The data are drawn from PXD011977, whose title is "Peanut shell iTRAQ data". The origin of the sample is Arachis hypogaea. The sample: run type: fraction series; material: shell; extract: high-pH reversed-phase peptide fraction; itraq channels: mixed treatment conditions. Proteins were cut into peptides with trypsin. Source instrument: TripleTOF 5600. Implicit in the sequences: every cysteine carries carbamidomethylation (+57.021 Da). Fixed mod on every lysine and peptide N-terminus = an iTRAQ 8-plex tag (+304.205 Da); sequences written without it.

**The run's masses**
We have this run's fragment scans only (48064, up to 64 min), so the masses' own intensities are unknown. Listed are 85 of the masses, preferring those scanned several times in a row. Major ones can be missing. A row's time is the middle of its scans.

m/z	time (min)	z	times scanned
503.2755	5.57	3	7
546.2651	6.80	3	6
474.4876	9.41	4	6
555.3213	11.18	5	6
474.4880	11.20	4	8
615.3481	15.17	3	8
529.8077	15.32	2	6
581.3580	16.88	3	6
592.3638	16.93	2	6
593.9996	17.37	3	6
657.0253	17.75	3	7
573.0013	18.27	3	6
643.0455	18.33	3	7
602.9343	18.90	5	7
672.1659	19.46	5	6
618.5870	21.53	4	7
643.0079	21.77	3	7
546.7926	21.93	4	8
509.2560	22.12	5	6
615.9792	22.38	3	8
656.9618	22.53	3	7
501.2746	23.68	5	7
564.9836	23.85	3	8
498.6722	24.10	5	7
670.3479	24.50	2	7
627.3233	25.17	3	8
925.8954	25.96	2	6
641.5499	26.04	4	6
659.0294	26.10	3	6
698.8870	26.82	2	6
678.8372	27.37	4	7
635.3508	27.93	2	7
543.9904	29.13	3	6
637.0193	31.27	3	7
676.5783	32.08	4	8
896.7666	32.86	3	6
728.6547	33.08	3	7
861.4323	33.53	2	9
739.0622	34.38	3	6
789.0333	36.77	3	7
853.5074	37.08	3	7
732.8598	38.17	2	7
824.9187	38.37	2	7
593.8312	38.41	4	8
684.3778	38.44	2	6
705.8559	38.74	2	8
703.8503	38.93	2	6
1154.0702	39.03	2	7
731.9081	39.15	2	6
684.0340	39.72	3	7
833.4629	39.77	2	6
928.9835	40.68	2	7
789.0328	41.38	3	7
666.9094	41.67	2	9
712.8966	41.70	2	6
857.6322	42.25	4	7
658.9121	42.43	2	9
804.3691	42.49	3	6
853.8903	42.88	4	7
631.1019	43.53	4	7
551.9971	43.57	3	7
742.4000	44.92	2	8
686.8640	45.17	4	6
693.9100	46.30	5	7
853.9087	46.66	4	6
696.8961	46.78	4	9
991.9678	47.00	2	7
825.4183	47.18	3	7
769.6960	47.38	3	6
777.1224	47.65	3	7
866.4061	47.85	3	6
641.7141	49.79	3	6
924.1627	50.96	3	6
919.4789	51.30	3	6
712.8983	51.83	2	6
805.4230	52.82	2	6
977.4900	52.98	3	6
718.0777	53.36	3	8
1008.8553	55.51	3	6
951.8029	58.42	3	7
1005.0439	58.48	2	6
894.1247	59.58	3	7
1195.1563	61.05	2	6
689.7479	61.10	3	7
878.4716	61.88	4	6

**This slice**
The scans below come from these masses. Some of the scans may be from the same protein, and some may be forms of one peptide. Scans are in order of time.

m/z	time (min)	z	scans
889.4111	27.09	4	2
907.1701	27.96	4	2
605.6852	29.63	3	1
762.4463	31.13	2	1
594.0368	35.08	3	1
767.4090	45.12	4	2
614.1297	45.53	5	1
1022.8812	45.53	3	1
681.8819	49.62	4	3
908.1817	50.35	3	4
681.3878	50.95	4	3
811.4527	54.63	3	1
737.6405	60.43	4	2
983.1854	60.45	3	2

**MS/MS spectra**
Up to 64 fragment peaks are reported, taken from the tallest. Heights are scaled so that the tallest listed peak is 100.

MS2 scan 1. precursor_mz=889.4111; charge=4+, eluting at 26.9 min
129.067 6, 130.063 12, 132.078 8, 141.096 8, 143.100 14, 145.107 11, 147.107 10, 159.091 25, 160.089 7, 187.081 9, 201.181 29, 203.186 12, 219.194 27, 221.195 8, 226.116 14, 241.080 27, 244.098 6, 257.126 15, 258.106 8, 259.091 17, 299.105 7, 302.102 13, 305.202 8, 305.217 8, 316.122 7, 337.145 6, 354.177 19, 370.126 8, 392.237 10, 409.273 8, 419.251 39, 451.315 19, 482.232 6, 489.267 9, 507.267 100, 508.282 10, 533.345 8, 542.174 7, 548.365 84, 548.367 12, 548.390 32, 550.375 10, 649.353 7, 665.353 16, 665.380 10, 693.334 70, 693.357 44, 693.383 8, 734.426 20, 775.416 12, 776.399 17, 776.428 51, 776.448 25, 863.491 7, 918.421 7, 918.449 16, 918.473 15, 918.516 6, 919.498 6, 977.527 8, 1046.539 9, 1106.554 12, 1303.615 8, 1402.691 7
Explained peaks:
- y1 +K, 451.32
- y2 +P, 548.37
- y4 +GE, 734.43
- y5 +E, 863.49
- y6 +N, 977.53
- y6++, 489.27
- y7 +E, 1106.55
- b1 +S, 392.24
- b2 +D, 507.27
- b3 +W, 693.36
- b5 +PQ, 918.47
- b6 +Q, 1046.54
- b8 +QE, 1303.62
- b9 +V, 1402.69
- a3, 665.35
- PQQ internal, 354.18
- PQQQ internal, 482.23
- imm W, 159.09
Possible identities:
1. SDWPQQQEVDGEEEEATWENEGEPK: confident
From: RRM domain-containing protein (Ahy_B01g054087, A0A445AT93)

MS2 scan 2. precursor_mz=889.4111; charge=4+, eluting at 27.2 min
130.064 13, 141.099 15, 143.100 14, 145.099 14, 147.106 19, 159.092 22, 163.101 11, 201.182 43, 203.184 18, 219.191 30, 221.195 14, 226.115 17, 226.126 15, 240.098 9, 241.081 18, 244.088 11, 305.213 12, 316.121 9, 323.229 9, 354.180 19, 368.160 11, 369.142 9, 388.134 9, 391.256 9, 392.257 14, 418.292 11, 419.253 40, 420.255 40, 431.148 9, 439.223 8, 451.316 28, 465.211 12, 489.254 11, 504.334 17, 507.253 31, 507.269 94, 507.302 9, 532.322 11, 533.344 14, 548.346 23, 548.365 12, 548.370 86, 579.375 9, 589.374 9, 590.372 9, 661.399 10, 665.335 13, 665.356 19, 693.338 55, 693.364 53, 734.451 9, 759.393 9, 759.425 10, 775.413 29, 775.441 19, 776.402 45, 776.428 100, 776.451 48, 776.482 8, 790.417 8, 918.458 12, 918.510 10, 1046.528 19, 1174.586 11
The same precursor as scan 1 and at about the same time. Recurring here: scan 1's b2, b5, b6, y1 and y2.
Explained peaks:
- y1 +K, 451.32
- y2 +P, 548.37
- b2 +SD, 507.27
- b3 +W, 693.34
- b4 +P, 790.42
- b5 +Q, 918.46
- b6 +Q, 1046.53
- b7 +Q, 1174.59
- b2-H2O, 489.25
- a3, 665.36
- EEE internal, 388.13
- imm W, 159.09
- tag ion, 305.21
Possible identities:
1. SDWPQQQEVDGEEEEATWENEGEPK: probable
From: RRM domain-containing protein (Ahy_B01g054087, A0A445AT93)

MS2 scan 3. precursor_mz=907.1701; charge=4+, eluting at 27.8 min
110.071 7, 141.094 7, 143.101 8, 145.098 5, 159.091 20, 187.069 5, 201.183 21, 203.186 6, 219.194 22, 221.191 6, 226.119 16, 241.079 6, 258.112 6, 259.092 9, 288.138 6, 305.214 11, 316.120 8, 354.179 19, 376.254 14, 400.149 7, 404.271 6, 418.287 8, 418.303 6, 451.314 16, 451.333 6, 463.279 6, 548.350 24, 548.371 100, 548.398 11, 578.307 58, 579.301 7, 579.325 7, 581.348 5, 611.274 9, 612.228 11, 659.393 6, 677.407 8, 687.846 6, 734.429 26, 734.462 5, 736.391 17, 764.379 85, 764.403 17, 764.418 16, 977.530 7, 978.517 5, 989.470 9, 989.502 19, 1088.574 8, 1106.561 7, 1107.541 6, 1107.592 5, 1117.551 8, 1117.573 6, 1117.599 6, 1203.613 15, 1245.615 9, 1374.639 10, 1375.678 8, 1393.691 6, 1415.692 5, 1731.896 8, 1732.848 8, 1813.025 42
Compared with scan 1, the neutral mass is about 71.04 Da heavier. The peaks in common include scan 1's y1, y2, y4, y6 and y7. Moved by the same mass: that scan's b1 to 463.28 (b2 here), b2 to 578.31 (b3 here), b3 to 764.38 (b4 here), b5 to 989.50 (b6 here), b6 to 1117.55 (b7 here).
Explained peaks:
- y1 +K, 451.31
- y2 +P, 548.37
- y3 +E, 677.41
- y4 +G, 734.43
- y6 +NE, 977.53
- y7 +E, 1106.56
- y9 +TW, 1393.69
- b1 +A, 376.25
- b2 +S, 463.28
- b3 +D, 578.31
- b4 +W, 764.38
- b6 +PQ, 989.50
- b7 +Q, 1117.55
- b8 +Q, 1245.62
- b9 +E, 1374.64
- y3-H2O, 659.39
- y7-H2O, 1088.57
- y9-H2O, 1375.68
- a4, 736.39
- GE internal, 187.07
- PQ internal, 226.12
- EE-H2O internal, 241.08
- EE internal, 259.09
- PQQ internal, 354.18
- PQQQE internal, 611.27
- imm W, 159.09
- tag ion, 305.21
Possible identities:
1. ASDWPQQQEVDGEEEEATWENEGEPK: confident
From: RRM domain-containing protein (Ahy_B01g054087, A0A445AT93)

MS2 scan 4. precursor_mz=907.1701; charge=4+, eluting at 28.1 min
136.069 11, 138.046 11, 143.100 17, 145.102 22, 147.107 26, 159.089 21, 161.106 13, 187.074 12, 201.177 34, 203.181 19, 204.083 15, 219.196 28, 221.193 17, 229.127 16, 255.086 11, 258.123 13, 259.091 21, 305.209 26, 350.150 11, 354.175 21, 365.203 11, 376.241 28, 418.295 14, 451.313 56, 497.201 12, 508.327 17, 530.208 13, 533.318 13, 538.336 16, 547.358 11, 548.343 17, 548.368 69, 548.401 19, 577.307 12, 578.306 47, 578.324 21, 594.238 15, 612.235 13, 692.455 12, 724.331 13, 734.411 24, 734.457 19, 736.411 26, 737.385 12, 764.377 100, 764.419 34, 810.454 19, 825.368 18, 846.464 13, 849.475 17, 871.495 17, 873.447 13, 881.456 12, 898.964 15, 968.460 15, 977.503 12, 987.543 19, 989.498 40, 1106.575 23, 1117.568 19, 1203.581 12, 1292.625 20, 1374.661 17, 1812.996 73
The same precursor as scan 3 and at about the same time. Recurring here: scan 3's b3, b4, b6, b7, b9, y1, y2 and y7.
Explained peaks:
- y1 +K, 451.31
- y2 +P, 548.37
- y6, 977.50
- y7 +E, 1106.58
- y8 +W, 1292.63
- b3 +ASD, 578.31
- b4 +W, 764.38
- b6 +PQ, 989.50
- b7 +Q, 1117.57
- b9 +QE, 1374.66
- y5-NH3, 846.46
- PQQ internal, 354.18
- imm W, 159.09
- tag ion, 305.21
Possible identities:
1. ASDWPQQQEVDGEEEEATWENEGEPK: probable
From: RRM domain-containing protein (Ahy_B01g054087, A0A445AT93)

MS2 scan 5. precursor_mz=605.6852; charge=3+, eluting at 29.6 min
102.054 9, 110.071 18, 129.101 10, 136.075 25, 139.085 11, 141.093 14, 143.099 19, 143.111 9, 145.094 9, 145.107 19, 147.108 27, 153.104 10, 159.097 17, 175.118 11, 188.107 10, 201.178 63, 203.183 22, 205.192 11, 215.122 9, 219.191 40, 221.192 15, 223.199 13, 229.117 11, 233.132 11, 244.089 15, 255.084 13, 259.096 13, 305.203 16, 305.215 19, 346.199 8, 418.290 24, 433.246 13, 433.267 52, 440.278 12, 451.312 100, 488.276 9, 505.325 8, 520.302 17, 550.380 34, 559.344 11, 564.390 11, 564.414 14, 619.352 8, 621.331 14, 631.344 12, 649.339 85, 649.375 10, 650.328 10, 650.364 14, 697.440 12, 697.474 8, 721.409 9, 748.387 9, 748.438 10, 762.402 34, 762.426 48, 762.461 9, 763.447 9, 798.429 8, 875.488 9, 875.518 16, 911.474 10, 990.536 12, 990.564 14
Explained peaks:
- y1 +K, 451.31
- y2 +V, 550.38
- y3 +F, 697.44
- b1 +Q, 433.27
- b2 +S, 520.30
- b3 +E, 649.34
- b4 +L, 762.43
- b5 +I, 875.52
- b6 +D, 990.54
- b3-H2O, 631.34
- imm E, 102.05
Possible identities:
1. QSELIDQFVK: confident
From: PCI domain-containing protein (Ahy_A04g017795, A0A445DC25)

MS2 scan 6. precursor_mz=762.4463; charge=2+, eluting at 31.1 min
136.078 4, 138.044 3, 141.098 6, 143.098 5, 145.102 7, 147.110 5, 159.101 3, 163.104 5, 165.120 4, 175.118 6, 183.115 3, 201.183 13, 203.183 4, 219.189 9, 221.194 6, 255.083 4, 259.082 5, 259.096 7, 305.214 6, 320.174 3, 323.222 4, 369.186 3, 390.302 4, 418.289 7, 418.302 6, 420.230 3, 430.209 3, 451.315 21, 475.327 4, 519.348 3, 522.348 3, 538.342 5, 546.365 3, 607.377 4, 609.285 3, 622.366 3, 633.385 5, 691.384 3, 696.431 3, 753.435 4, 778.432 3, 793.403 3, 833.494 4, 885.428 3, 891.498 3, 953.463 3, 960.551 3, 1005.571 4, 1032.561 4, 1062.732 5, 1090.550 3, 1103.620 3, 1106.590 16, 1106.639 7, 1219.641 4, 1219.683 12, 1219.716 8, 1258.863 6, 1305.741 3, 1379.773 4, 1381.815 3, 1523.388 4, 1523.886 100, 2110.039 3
Explained peaks:
- y1 +R, 175.12
- y6, 691.38
- y8 +LS, 891.50
- y10 +TN, 1106.59
- b1 +I, 418.30
- b2 +T, 519.35
- b3 +N, 633.39
- b5 +LS, 833.49
- a1, 390.30
- parent-H2O++, 753.44
- parent, 1523.89
Possible identities:
1. ITNLSANAFIR: likely
From: DUF4005 domain-containing protein (Ahy_A01g000058, A0A445EJ70), if the peptide is right

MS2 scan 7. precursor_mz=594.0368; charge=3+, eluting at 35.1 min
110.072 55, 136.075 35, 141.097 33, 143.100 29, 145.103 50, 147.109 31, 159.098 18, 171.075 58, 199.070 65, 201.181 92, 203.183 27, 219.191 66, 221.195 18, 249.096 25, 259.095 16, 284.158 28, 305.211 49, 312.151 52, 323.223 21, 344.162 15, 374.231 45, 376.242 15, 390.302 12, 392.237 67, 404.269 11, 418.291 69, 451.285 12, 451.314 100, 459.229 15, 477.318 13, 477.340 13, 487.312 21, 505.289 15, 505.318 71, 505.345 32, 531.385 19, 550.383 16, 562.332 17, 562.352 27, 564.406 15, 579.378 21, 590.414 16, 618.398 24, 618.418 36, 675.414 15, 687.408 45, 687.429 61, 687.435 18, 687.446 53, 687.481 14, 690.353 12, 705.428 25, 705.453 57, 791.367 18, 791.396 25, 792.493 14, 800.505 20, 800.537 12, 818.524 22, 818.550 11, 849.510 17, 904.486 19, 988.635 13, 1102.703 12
Explained peaks:
- y1 +K, 451.31
- y2 +Q, 579.38
- y4 +NV, 792.49
- y5 +G, 849.51
- b1 +S, 392.24
- b3 +II, 618.42
- b4 +S, 705.45
- b5 +L, 818.52
- b7 +IG, 988.64
- y2-NH3, 562.35
- b2-H2O, 487.31
- b4-H2O, 687.44
- b5-H2O, 800.51
- a2, 477.34
- a3, 590.41
- tag ion, 305.21
Possible identities:
1. SIISLIGNVQK: confident
From: aspartate kinase (Ahy_A06g029498, A0A445CTJ3)

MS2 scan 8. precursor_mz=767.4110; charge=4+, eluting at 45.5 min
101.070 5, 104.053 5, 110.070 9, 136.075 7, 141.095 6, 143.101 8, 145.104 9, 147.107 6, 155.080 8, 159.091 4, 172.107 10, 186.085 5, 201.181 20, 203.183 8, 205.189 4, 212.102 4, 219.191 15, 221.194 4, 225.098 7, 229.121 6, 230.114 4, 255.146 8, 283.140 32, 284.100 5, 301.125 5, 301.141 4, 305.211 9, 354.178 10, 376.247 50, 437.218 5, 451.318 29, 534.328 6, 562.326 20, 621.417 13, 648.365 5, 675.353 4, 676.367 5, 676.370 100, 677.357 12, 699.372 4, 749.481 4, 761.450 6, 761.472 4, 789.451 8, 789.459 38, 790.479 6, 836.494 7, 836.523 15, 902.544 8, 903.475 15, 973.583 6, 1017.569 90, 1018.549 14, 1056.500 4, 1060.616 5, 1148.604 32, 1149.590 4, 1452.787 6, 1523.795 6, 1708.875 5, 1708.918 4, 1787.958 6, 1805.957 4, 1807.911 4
Explained peaks:
- y1 +K, 451.32
- y3 +GI, 621.42
- y4 +Q, 749.48
- y5 +S, 836.52
- y6 +H, 973.58
- y7 +S, 1060.62
- y10++ +GAY, 676.37
- y11 +T, 1452.79
- y12 +A, 1523.80
- y14 +GQ, 1708.88
- y15 +P, 1805.96
- y15++, 903.48
- b1 +A, 376.25
- b2 +W, 562.33
- b3 +N, 676.37
- b4 +I, 789.46
- b5 +I, 902.54
- b6 +D, 1017.57
- b7 +M, 1148.60
- y15-H2O, 1787.96
- a2, 534.33
- a3, 648.37
- PG internal, 155.08
- GQ internal, 186.09
- ATG-H2O internal, 212.10
- SH internal, 225.10
- ATG internal, 230.11
- PGQ internal, 283.14
- PGQA internal, 354.18
- imm Q, 101.07
- imm M, 104.05
- imm H, 110.07
- imm Y, 136.08
- imm W, 159.09
- tag ion, 305.21
Possible identities:
1. AWNIIDMIPGQATGAYSHSQGIK: confident
From: alanine transaminase (Ahy_A02g009562, A0A445EHH3)

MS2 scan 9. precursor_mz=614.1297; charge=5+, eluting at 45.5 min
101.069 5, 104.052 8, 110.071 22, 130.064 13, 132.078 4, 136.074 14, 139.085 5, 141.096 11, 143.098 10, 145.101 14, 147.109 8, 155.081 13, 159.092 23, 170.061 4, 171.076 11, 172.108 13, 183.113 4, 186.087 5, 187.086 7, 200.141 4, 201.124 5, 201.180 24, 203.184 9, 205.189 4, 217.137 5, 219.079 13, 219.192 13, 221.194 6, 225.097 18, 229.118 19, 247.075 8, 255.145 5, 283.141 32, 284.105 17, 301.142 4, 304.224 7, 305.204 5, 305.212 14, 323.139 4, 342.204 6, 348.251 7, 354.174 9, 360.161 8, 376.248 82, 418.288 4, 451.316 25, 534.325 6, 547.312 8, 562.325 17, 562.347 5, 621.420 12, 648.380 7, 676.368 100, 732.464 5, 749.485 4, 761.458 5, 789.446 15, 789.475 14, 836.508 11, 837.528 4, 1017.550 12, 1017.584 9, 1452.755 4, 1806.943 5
The same neutral mass as scan 8, in a different charge state and at about the same time. Recurring here: that scan's b3, b4, b6, y1, y3, y4, y5 and y11.
Explained peaks:
- y1 +K, 451.32
- y3 +GI, 621.42
- y4 +Q, 749.49
- y5 +S, 836.51
- y11, 1452.76
- b1 +A, 376.25
- b2 +W, 562.33
- b3 +N, 676.37
- b4 +I, 789.45
- b6 +ID, 1017.55
- a1, 348.25
- a2, 534.33
- a3, 648.38
- a4, 761.46
- PG internal, 155.08
- GQ internal, 186.09
- ID-CO internal, 201.12
- DM-CO internal, 219.08
- SH internal, 225.10
- ID internal, 229.12
- DM internal, 247.08
- PGQ internal, 283.14
- PGQA internal, 354.17
- imm Q, 101.07
- imm M, 104.05
- imm H, 110.07
- imm Y, 136.07
- imm W, 159.09
- tag ion, 305.21
Possible identities:
1. AWNIIDMIPGQATGAYSHSQGIK: probable
From: alanine transaminase (Ahy_A02g009562, A0A445EHH3)

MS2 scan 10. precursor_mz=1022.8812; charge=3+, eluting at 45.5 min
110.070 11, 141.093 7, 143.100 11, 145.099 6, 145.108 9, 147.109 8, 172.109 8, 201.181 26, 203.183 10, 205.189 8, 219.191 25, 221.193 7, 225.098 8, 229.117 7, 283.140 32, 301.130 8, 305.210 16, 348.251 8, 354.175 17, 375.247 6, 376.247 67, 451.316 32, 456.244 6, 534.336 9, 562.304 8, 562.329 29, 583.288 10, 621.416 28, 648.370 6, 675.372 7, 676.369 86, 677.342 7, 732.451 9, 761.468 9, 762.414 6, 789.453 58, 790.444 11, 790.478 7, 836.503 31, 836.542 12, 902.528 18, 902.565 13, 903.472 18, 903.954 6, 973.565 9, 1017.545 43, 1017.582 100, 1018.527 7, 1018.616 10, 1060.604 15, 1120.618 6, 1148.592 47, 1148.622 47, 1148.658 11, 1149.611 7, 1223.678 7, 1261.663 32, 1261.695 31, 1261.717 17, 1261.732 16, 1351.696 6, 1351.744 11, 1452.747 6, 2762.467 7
Same neutral mass as scan 8, in a different charge state and at about the same time. Recurring here: scan 8's b5, b6, b7, y1, y3, y6, y7 and y15++.
Explained peaks:
- y1 +K, 451.32
- y3 +GI, 621.42
- y4++ +Q, 375.25
- y5 +S, 836.50
- y6 +H, 973.57
- y7 +S, 1060.60
- y8 +Y, 1223.68
- y10 +GA, 1351.74
- y11 +T, 1452.75
- y12++ +A, 762.41
- y15++ +PGQ, 903.47
- b1 +A, 376.25
- b2 +W, 562.33
- b3 +N, 676.37
- b4 +I, 789.45
- b5 +I, 902.53
- b6 +D, 1017.58
- b7 +M, 1148.62
- b8 +I, 1261.70
- y4-NH3, 732.45
- a1, 348.25
- a2, 534.34
- a3, 648.37
- SH internal, 225.10
- ID internal, 229.12
- PGQ internal, 283.14
- WN internal, 301.13
- PGQA internal, 354.18
- NIID internal, 456.24
- imm H, 110.07
- tag ion, 305.21
Possible identities:
1. AWNIIDMIPGQATGAYSHSQGIK: confident
From: alanine transaminase (Ahy_A02g009562, A0A445EHH3)

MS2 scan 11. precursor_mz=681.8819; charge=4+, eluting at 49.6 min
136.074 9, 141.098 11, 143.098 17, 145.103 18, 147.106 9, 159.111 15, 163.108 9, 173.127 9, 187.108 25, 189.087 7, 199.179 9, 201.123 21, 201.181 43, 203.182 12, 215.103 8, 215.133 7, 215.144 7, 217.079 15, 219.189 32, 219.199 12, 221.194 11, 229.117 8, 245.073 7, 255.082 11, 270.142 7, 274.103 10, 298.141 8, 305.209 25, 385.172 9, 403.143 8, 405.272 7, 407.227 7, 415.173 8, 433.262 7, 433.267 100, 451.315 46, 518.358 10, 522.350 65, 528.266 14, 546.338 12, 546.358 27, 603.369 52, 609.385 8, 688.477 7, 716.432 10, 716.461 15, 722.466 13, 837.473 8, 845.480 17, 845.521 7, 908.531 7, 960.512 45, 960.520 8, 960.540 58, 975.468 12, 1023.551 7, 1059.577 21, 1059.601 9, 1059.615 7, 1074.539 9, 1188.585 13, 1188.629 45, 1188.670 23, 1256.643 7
Explained peaks: -
Possible identities: no peptide assigned

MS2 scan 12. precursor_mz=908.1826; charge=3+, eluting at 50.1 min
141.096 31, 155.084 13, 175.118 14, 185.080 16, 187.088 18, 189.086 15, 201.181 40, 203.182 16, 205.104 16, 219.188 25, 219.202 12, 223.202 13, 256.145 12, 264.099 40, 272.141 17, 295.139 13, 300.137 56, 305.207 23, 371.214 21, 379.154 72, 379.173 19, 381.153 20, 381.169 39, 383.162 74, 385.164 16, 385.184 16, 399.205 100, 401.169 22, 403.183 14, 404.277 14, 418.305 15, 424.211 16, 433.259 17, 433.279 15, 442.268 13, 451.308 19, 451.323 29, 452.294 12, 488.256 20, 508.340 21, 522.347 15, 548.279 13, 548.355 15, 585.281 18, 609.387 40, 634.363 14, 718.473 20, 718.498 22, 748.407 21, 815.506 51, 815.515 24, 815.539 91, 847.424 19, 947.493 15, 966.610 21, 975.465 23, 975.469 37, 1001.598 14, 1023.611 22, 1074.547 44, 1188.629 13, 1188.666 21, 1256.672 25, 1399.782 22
Explained peaks:
- y1 +K, 451.32
- y3 +GT, 609.39
- y6 +PFL, 966.61
- y7 +G, 1023.61
- b1 +H, 442.27
- b4 +EFE, 847.42
- b4++, 424.21
- b5 +Q, 975.47
- b6 +V, 1074.55
- b8-H2O, 1256.67
Possible identities:
1. HEFEQVLSVNVIGPFLGTK: probable
From: Secoisolariciresinol dehydrogenase (Ahy_A08g040601, A0A445BZQ3)

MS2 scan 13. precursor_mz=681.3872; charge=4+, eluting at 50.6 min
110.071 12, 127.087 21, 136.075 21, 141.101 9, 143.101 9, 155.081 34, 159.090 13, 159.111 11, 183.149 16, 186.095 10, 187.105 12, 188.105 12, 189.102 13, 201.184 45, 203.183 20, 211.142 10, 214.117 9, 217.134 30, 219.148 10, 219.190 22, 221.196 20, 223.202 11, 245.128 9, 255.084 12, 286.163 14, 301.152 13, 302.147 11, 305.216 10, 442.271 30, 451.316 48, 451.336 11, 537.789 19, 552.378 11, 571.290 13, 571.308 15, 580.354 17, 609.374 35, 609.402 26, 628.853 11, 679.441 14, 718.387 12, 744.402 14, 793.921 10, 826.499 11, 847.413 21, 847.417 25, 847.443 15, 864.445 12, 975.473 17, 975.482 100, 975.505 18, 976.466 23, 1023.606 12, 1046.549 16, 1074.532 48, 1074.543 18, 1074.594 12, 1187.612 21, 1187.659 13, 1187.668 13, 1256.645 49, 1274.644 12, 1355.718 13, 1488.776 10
The same neutral mass as scan 12, at another charge. Recurring here: that scan's b1, b4, b5, b6, y1 and y7.
Explained peaks:
- y1 +K, 451.32
- y7, 1023.61
- b1 +H, 442.27
- b2 +E, 571.31
- b2++, 286.16
- b3 +F, 718.39
- b4 +E, 847.42
- b5 +Q, 975.48
- b6 +V, 1074.54
- b6++, 537.79
- b7 +L, 1187.66
- b8 +S, 1274.64
- b10++ +VN, 744.40
- b11++ +V, 793.92
- y9-H2O++, 609.37
- b8-H2O, 1256.65
- b9-H2O, 1355.72
- a6, 1046.55
- SVN internal, 301.15
- GPF internal, 302.15
- imm H, 110.07
Possible identities:
1. HEFEQVLSVNVIGPFLGTK: confident
From: Secoisolariciresinol dehydrogenase (Ahy_A08g040601, A0A445BZQ3)

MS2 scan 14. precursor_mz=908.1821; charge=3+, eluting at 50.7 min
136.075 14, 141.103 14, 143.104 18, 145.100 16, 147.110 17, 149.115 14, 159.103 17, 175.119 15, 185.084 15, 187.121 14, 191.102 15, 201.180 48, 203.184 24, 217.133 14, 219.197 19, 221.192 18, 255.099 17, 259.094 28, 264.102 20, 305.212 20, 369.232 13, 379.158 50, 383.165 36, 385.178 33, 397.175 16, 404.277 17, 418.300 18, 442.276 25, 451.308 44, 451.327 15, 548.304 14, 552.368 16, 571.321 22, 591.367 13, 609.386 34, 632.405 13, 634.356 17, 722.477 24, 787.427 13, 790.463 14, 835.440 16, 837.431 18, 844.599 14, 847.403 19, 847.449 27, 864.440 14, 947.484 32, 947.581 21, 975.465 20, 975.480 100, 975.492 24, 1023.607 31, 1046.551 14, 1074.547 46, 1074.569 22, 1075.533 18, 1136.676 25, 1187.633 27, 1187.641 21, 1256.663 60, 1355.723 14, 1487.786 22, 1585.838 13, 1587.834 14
The same precursor as scan 12. The peaks in common include scan 12's b1, b5, b6, y1, y3 and y7.
Explained peaks:
- y1 +K, 451.33
- y2 +T, 552.37
- y3 +G, 609.39
- y4 +L, 722.48
- y7 +GPF, 1023.61
- y8 +I, 1136.68
- b1 +H, 442.28
- b2 +E, 571.32
- b5 +FEQ, 975.48
- b6 +V, 1074.55
- b7 +L, 1187.63
- b10 +SVN, 1487.79
- y3-H2O, 591.37
- b8-H2O, 1256.66
- b9-H2O, 1355.72
- a5, 947.48
- tag ion, 305.21
Possible identities:
1. HEFEQVLSVNVIGPFLGTK: confident
From: Secoisolariciresinol dehydrogenase (Ahy_A08g040601, A0A445BZQ3)

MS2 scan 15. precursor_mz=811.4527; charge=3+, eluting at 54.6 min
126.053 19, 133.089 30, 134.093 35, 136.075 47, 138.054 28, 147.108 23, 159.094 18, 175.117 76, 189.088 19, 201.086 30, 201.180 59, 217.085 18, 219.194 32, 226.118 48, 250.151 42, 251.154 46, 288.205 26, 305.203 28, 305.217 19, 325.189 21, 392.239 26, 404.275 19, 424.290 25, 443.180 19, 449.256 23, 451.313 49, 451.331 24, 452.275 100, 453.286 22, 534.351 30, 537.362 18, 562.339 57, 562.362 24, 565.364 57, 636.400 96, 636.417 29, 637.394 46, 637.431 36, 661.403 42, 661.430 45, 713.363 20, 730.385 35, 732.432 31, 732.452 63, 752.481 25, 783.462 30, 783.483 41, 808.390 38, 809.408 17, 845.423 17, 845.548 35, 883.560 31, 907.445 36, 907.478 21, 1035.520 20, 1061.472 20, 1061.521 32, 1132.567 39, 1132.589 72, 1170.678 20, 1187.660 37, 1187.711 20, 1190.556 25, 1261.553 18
Explained peaks:
- y1 +R, 175.12
- y7, 808.39
- y8 +V, 907.48
- y9 +Q, 1035.52
- y10 +P, 1132.57
- b1 +S, 392.24
- b2 +G, 449.26
- b3 +L, 562.34
- b4 +V, 661.43
- b5 +A, 732.45
- b6 +L, 845.55
- b9 +NLD, 1187.71
- b9-NH3, 1170.68
- a3, 534.35
Possible identities:
1. SGLVALNLDLPQVASFVNDR: confident
From: ATP citrate synthase (Ahy_B08g091301, A0A444Y1V2)

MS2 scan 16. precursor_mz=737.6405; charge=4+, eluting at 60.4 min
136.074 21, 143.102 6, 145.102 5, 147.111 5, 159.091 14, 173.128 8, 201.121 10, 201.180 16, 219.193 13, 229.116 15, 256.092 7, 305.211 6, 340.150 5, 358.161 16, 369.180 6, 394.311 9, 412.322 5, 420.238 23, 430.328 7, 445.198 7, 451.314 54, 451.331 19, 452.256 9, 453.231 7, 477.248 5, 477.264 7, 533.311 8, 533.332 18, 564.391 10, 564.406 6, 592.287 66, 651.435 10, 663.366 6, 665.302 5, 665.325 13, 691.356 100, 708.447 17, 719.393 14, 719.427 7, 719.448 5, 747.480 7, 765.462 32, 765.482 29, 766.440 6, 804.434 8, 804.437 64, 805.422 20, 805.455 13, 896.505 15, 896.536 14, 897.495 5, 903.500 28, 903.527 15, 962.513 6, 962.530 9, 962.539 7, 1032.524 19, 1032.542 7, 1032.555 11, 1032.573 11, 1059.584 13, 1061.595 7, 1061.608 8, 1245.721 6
Explained peaks:
- y1 +K, 451.31
- y2 +L, 564.41
- y3 +S, 651.44
- y4 +G, 708.45
- y5 +G, 765.48
- y6 +M, 896.51
- y7 +Y, 1059.58
- b2 +GD, 477.26
- b3 +D, 592.29
- b4 +V, 691.36
- b5 +I, 804.44
- b6 +V, 903.50
- b7 +E, 1032.56
- y5-H2O, 747.48
- a4, 663.37
- VE internal, 229.12
- ELD-H2O internal, 340.15
- ELD internal, 358.16
- imm Y, 136.07
- tag ion, 305.21
Possible identities:
1. GDDVIVELDASLEDLYMGGSLK: confident
From: DnaJ protein ERDJ3B (Ahy_A06g027099, A0A445CMM2)
Probable second peptide in the scan: IGLMNEVLAAMDTVK/3 at m/z 738.42, with y5 897.50, b6 962.53, b7 1061.60, b9 1245.72

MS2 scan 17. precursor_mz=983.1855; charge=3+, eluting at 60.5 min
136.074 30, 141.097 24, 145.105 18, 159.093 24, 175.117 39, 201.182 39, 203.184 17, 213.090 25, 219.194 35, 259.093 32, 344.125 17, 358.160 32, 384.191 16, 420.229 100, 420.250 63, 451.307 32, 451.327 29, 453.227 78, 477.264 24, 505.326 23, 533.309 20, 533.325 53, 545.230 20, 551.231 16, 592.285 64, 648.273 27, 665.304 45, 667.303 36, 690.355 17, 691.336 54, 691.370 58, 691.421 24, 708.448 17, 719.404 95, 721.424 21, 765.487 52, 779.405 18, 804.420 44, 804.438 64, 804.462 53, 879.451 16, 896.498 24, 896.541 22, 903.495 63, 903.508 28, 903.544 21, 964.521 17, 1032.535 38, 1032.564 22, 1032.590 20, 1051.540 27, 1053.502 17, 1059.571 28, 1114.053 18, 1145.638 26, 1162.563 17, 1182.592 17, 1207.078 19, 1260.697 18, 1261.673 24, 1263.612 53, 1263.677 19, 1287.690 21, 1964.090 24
The same neutral mass as scan 16, in a different charge state and at about the same time. Recurring here: that scan's b3, b4, b5, b6, b7, y4, y5 and y7.
Explained peaks:
- y1 +K, 451.33
- y4 +GSL, 708.45
- y5 +G, 765.49
- y7 +YM, 1059.57
- y9 +DL, 1287.69
- b2 +GD, 477.26
- b3 +D, 592.29
- b4 +V, 691.37
- b5 +I, 804.44
- b6 +V, 903.51
- b7 +E, 1032.56
- b8 +L, 1145.64
- y4-NH3, 691.42
- ELD internal, 358.16
- imm Y, 136.07
Possible identities:
1. GDDVIVELDASLEDLYMGGSLK: confident
From: DnaJ protein ERDJ3B (Ahy_A06g027099, A0A445CMM2)

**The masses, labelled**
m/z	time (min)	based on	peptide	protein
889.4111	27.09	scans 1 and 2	SDWPQQQEVDGEEEEATWENEGEPK	RRM domain-containing protein (A0A445AT93)
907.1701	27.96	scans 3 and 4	ASDWPQQQEVDGEEEEATWENEGEPK	RRM domain-containing protein (A0A445AT93)
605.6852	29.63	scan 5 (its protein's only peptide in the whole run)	QSELIDQFVK	PCI domain-containing protein (A0A445DC25) (rests on one peptide)
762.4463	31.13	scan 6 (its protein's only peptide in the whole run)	ITNLSANAFIR (uncertain)	DUF4005 domain-containing protein (A0A445EJ70), if the peptide is right (rests on one peptide)
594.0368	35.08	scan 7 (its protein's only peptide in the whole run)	SIISLIGNVQK	aspartate kinase (A0A445CTJ3) (rests on one peptide)
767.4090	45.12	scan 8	AWNIIDMIPGQATGAYSHSQGIK	alanine transaminase (A0A445EHH3)
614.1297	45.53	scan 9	AWNIIDMIPGQATGAYSHSQGIK	alanine transaminase (A0A445EHH3)
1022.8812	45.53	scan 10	AWNIIDMIPGQATGAYSHSQGIK	alanine transaminase (A0A445EHH3)
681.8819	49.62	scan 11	unknown	-
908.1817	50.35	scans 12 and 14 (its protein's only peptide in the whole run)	HEFEQVLSVNVIGPFLGTK	Secoisolariciresinol dehydrogenase (A0A445BZQ3) (rests on one peptide)
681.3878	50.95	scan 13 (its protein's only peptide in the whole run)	HEFEQVLSVNVIGPFLGTK	Secoisolariciresinol dehydrogenase (A0A445BZQ3) (rests on one peptide)
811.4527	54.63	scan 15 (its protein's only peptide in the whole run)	SGLVALNLDLPQVASFVNDR	ATP citrate synthase (A0A444Y1V2) (rests on one peptide)
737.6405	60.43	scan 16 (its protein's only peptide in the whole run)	GDDVIVELDASLEDLYMGGSLK	DnaJ protein ERDJ3B (A0A445CMM2) (rests on one peptide)
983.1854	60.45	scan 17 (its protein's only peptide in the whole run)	GDDVIVELDASLEDLYMGGSLK	DnaJ protein ERDJ3B (A0A445CMM2) (rests on one peptide)

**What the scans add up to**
- Scans 1, 2, 3 and 4: 2 peptides of RRM domain-containing protein (Ahy_B01g054087, A0A445AT93). These scans cover residues 82-107 of its 315 residues.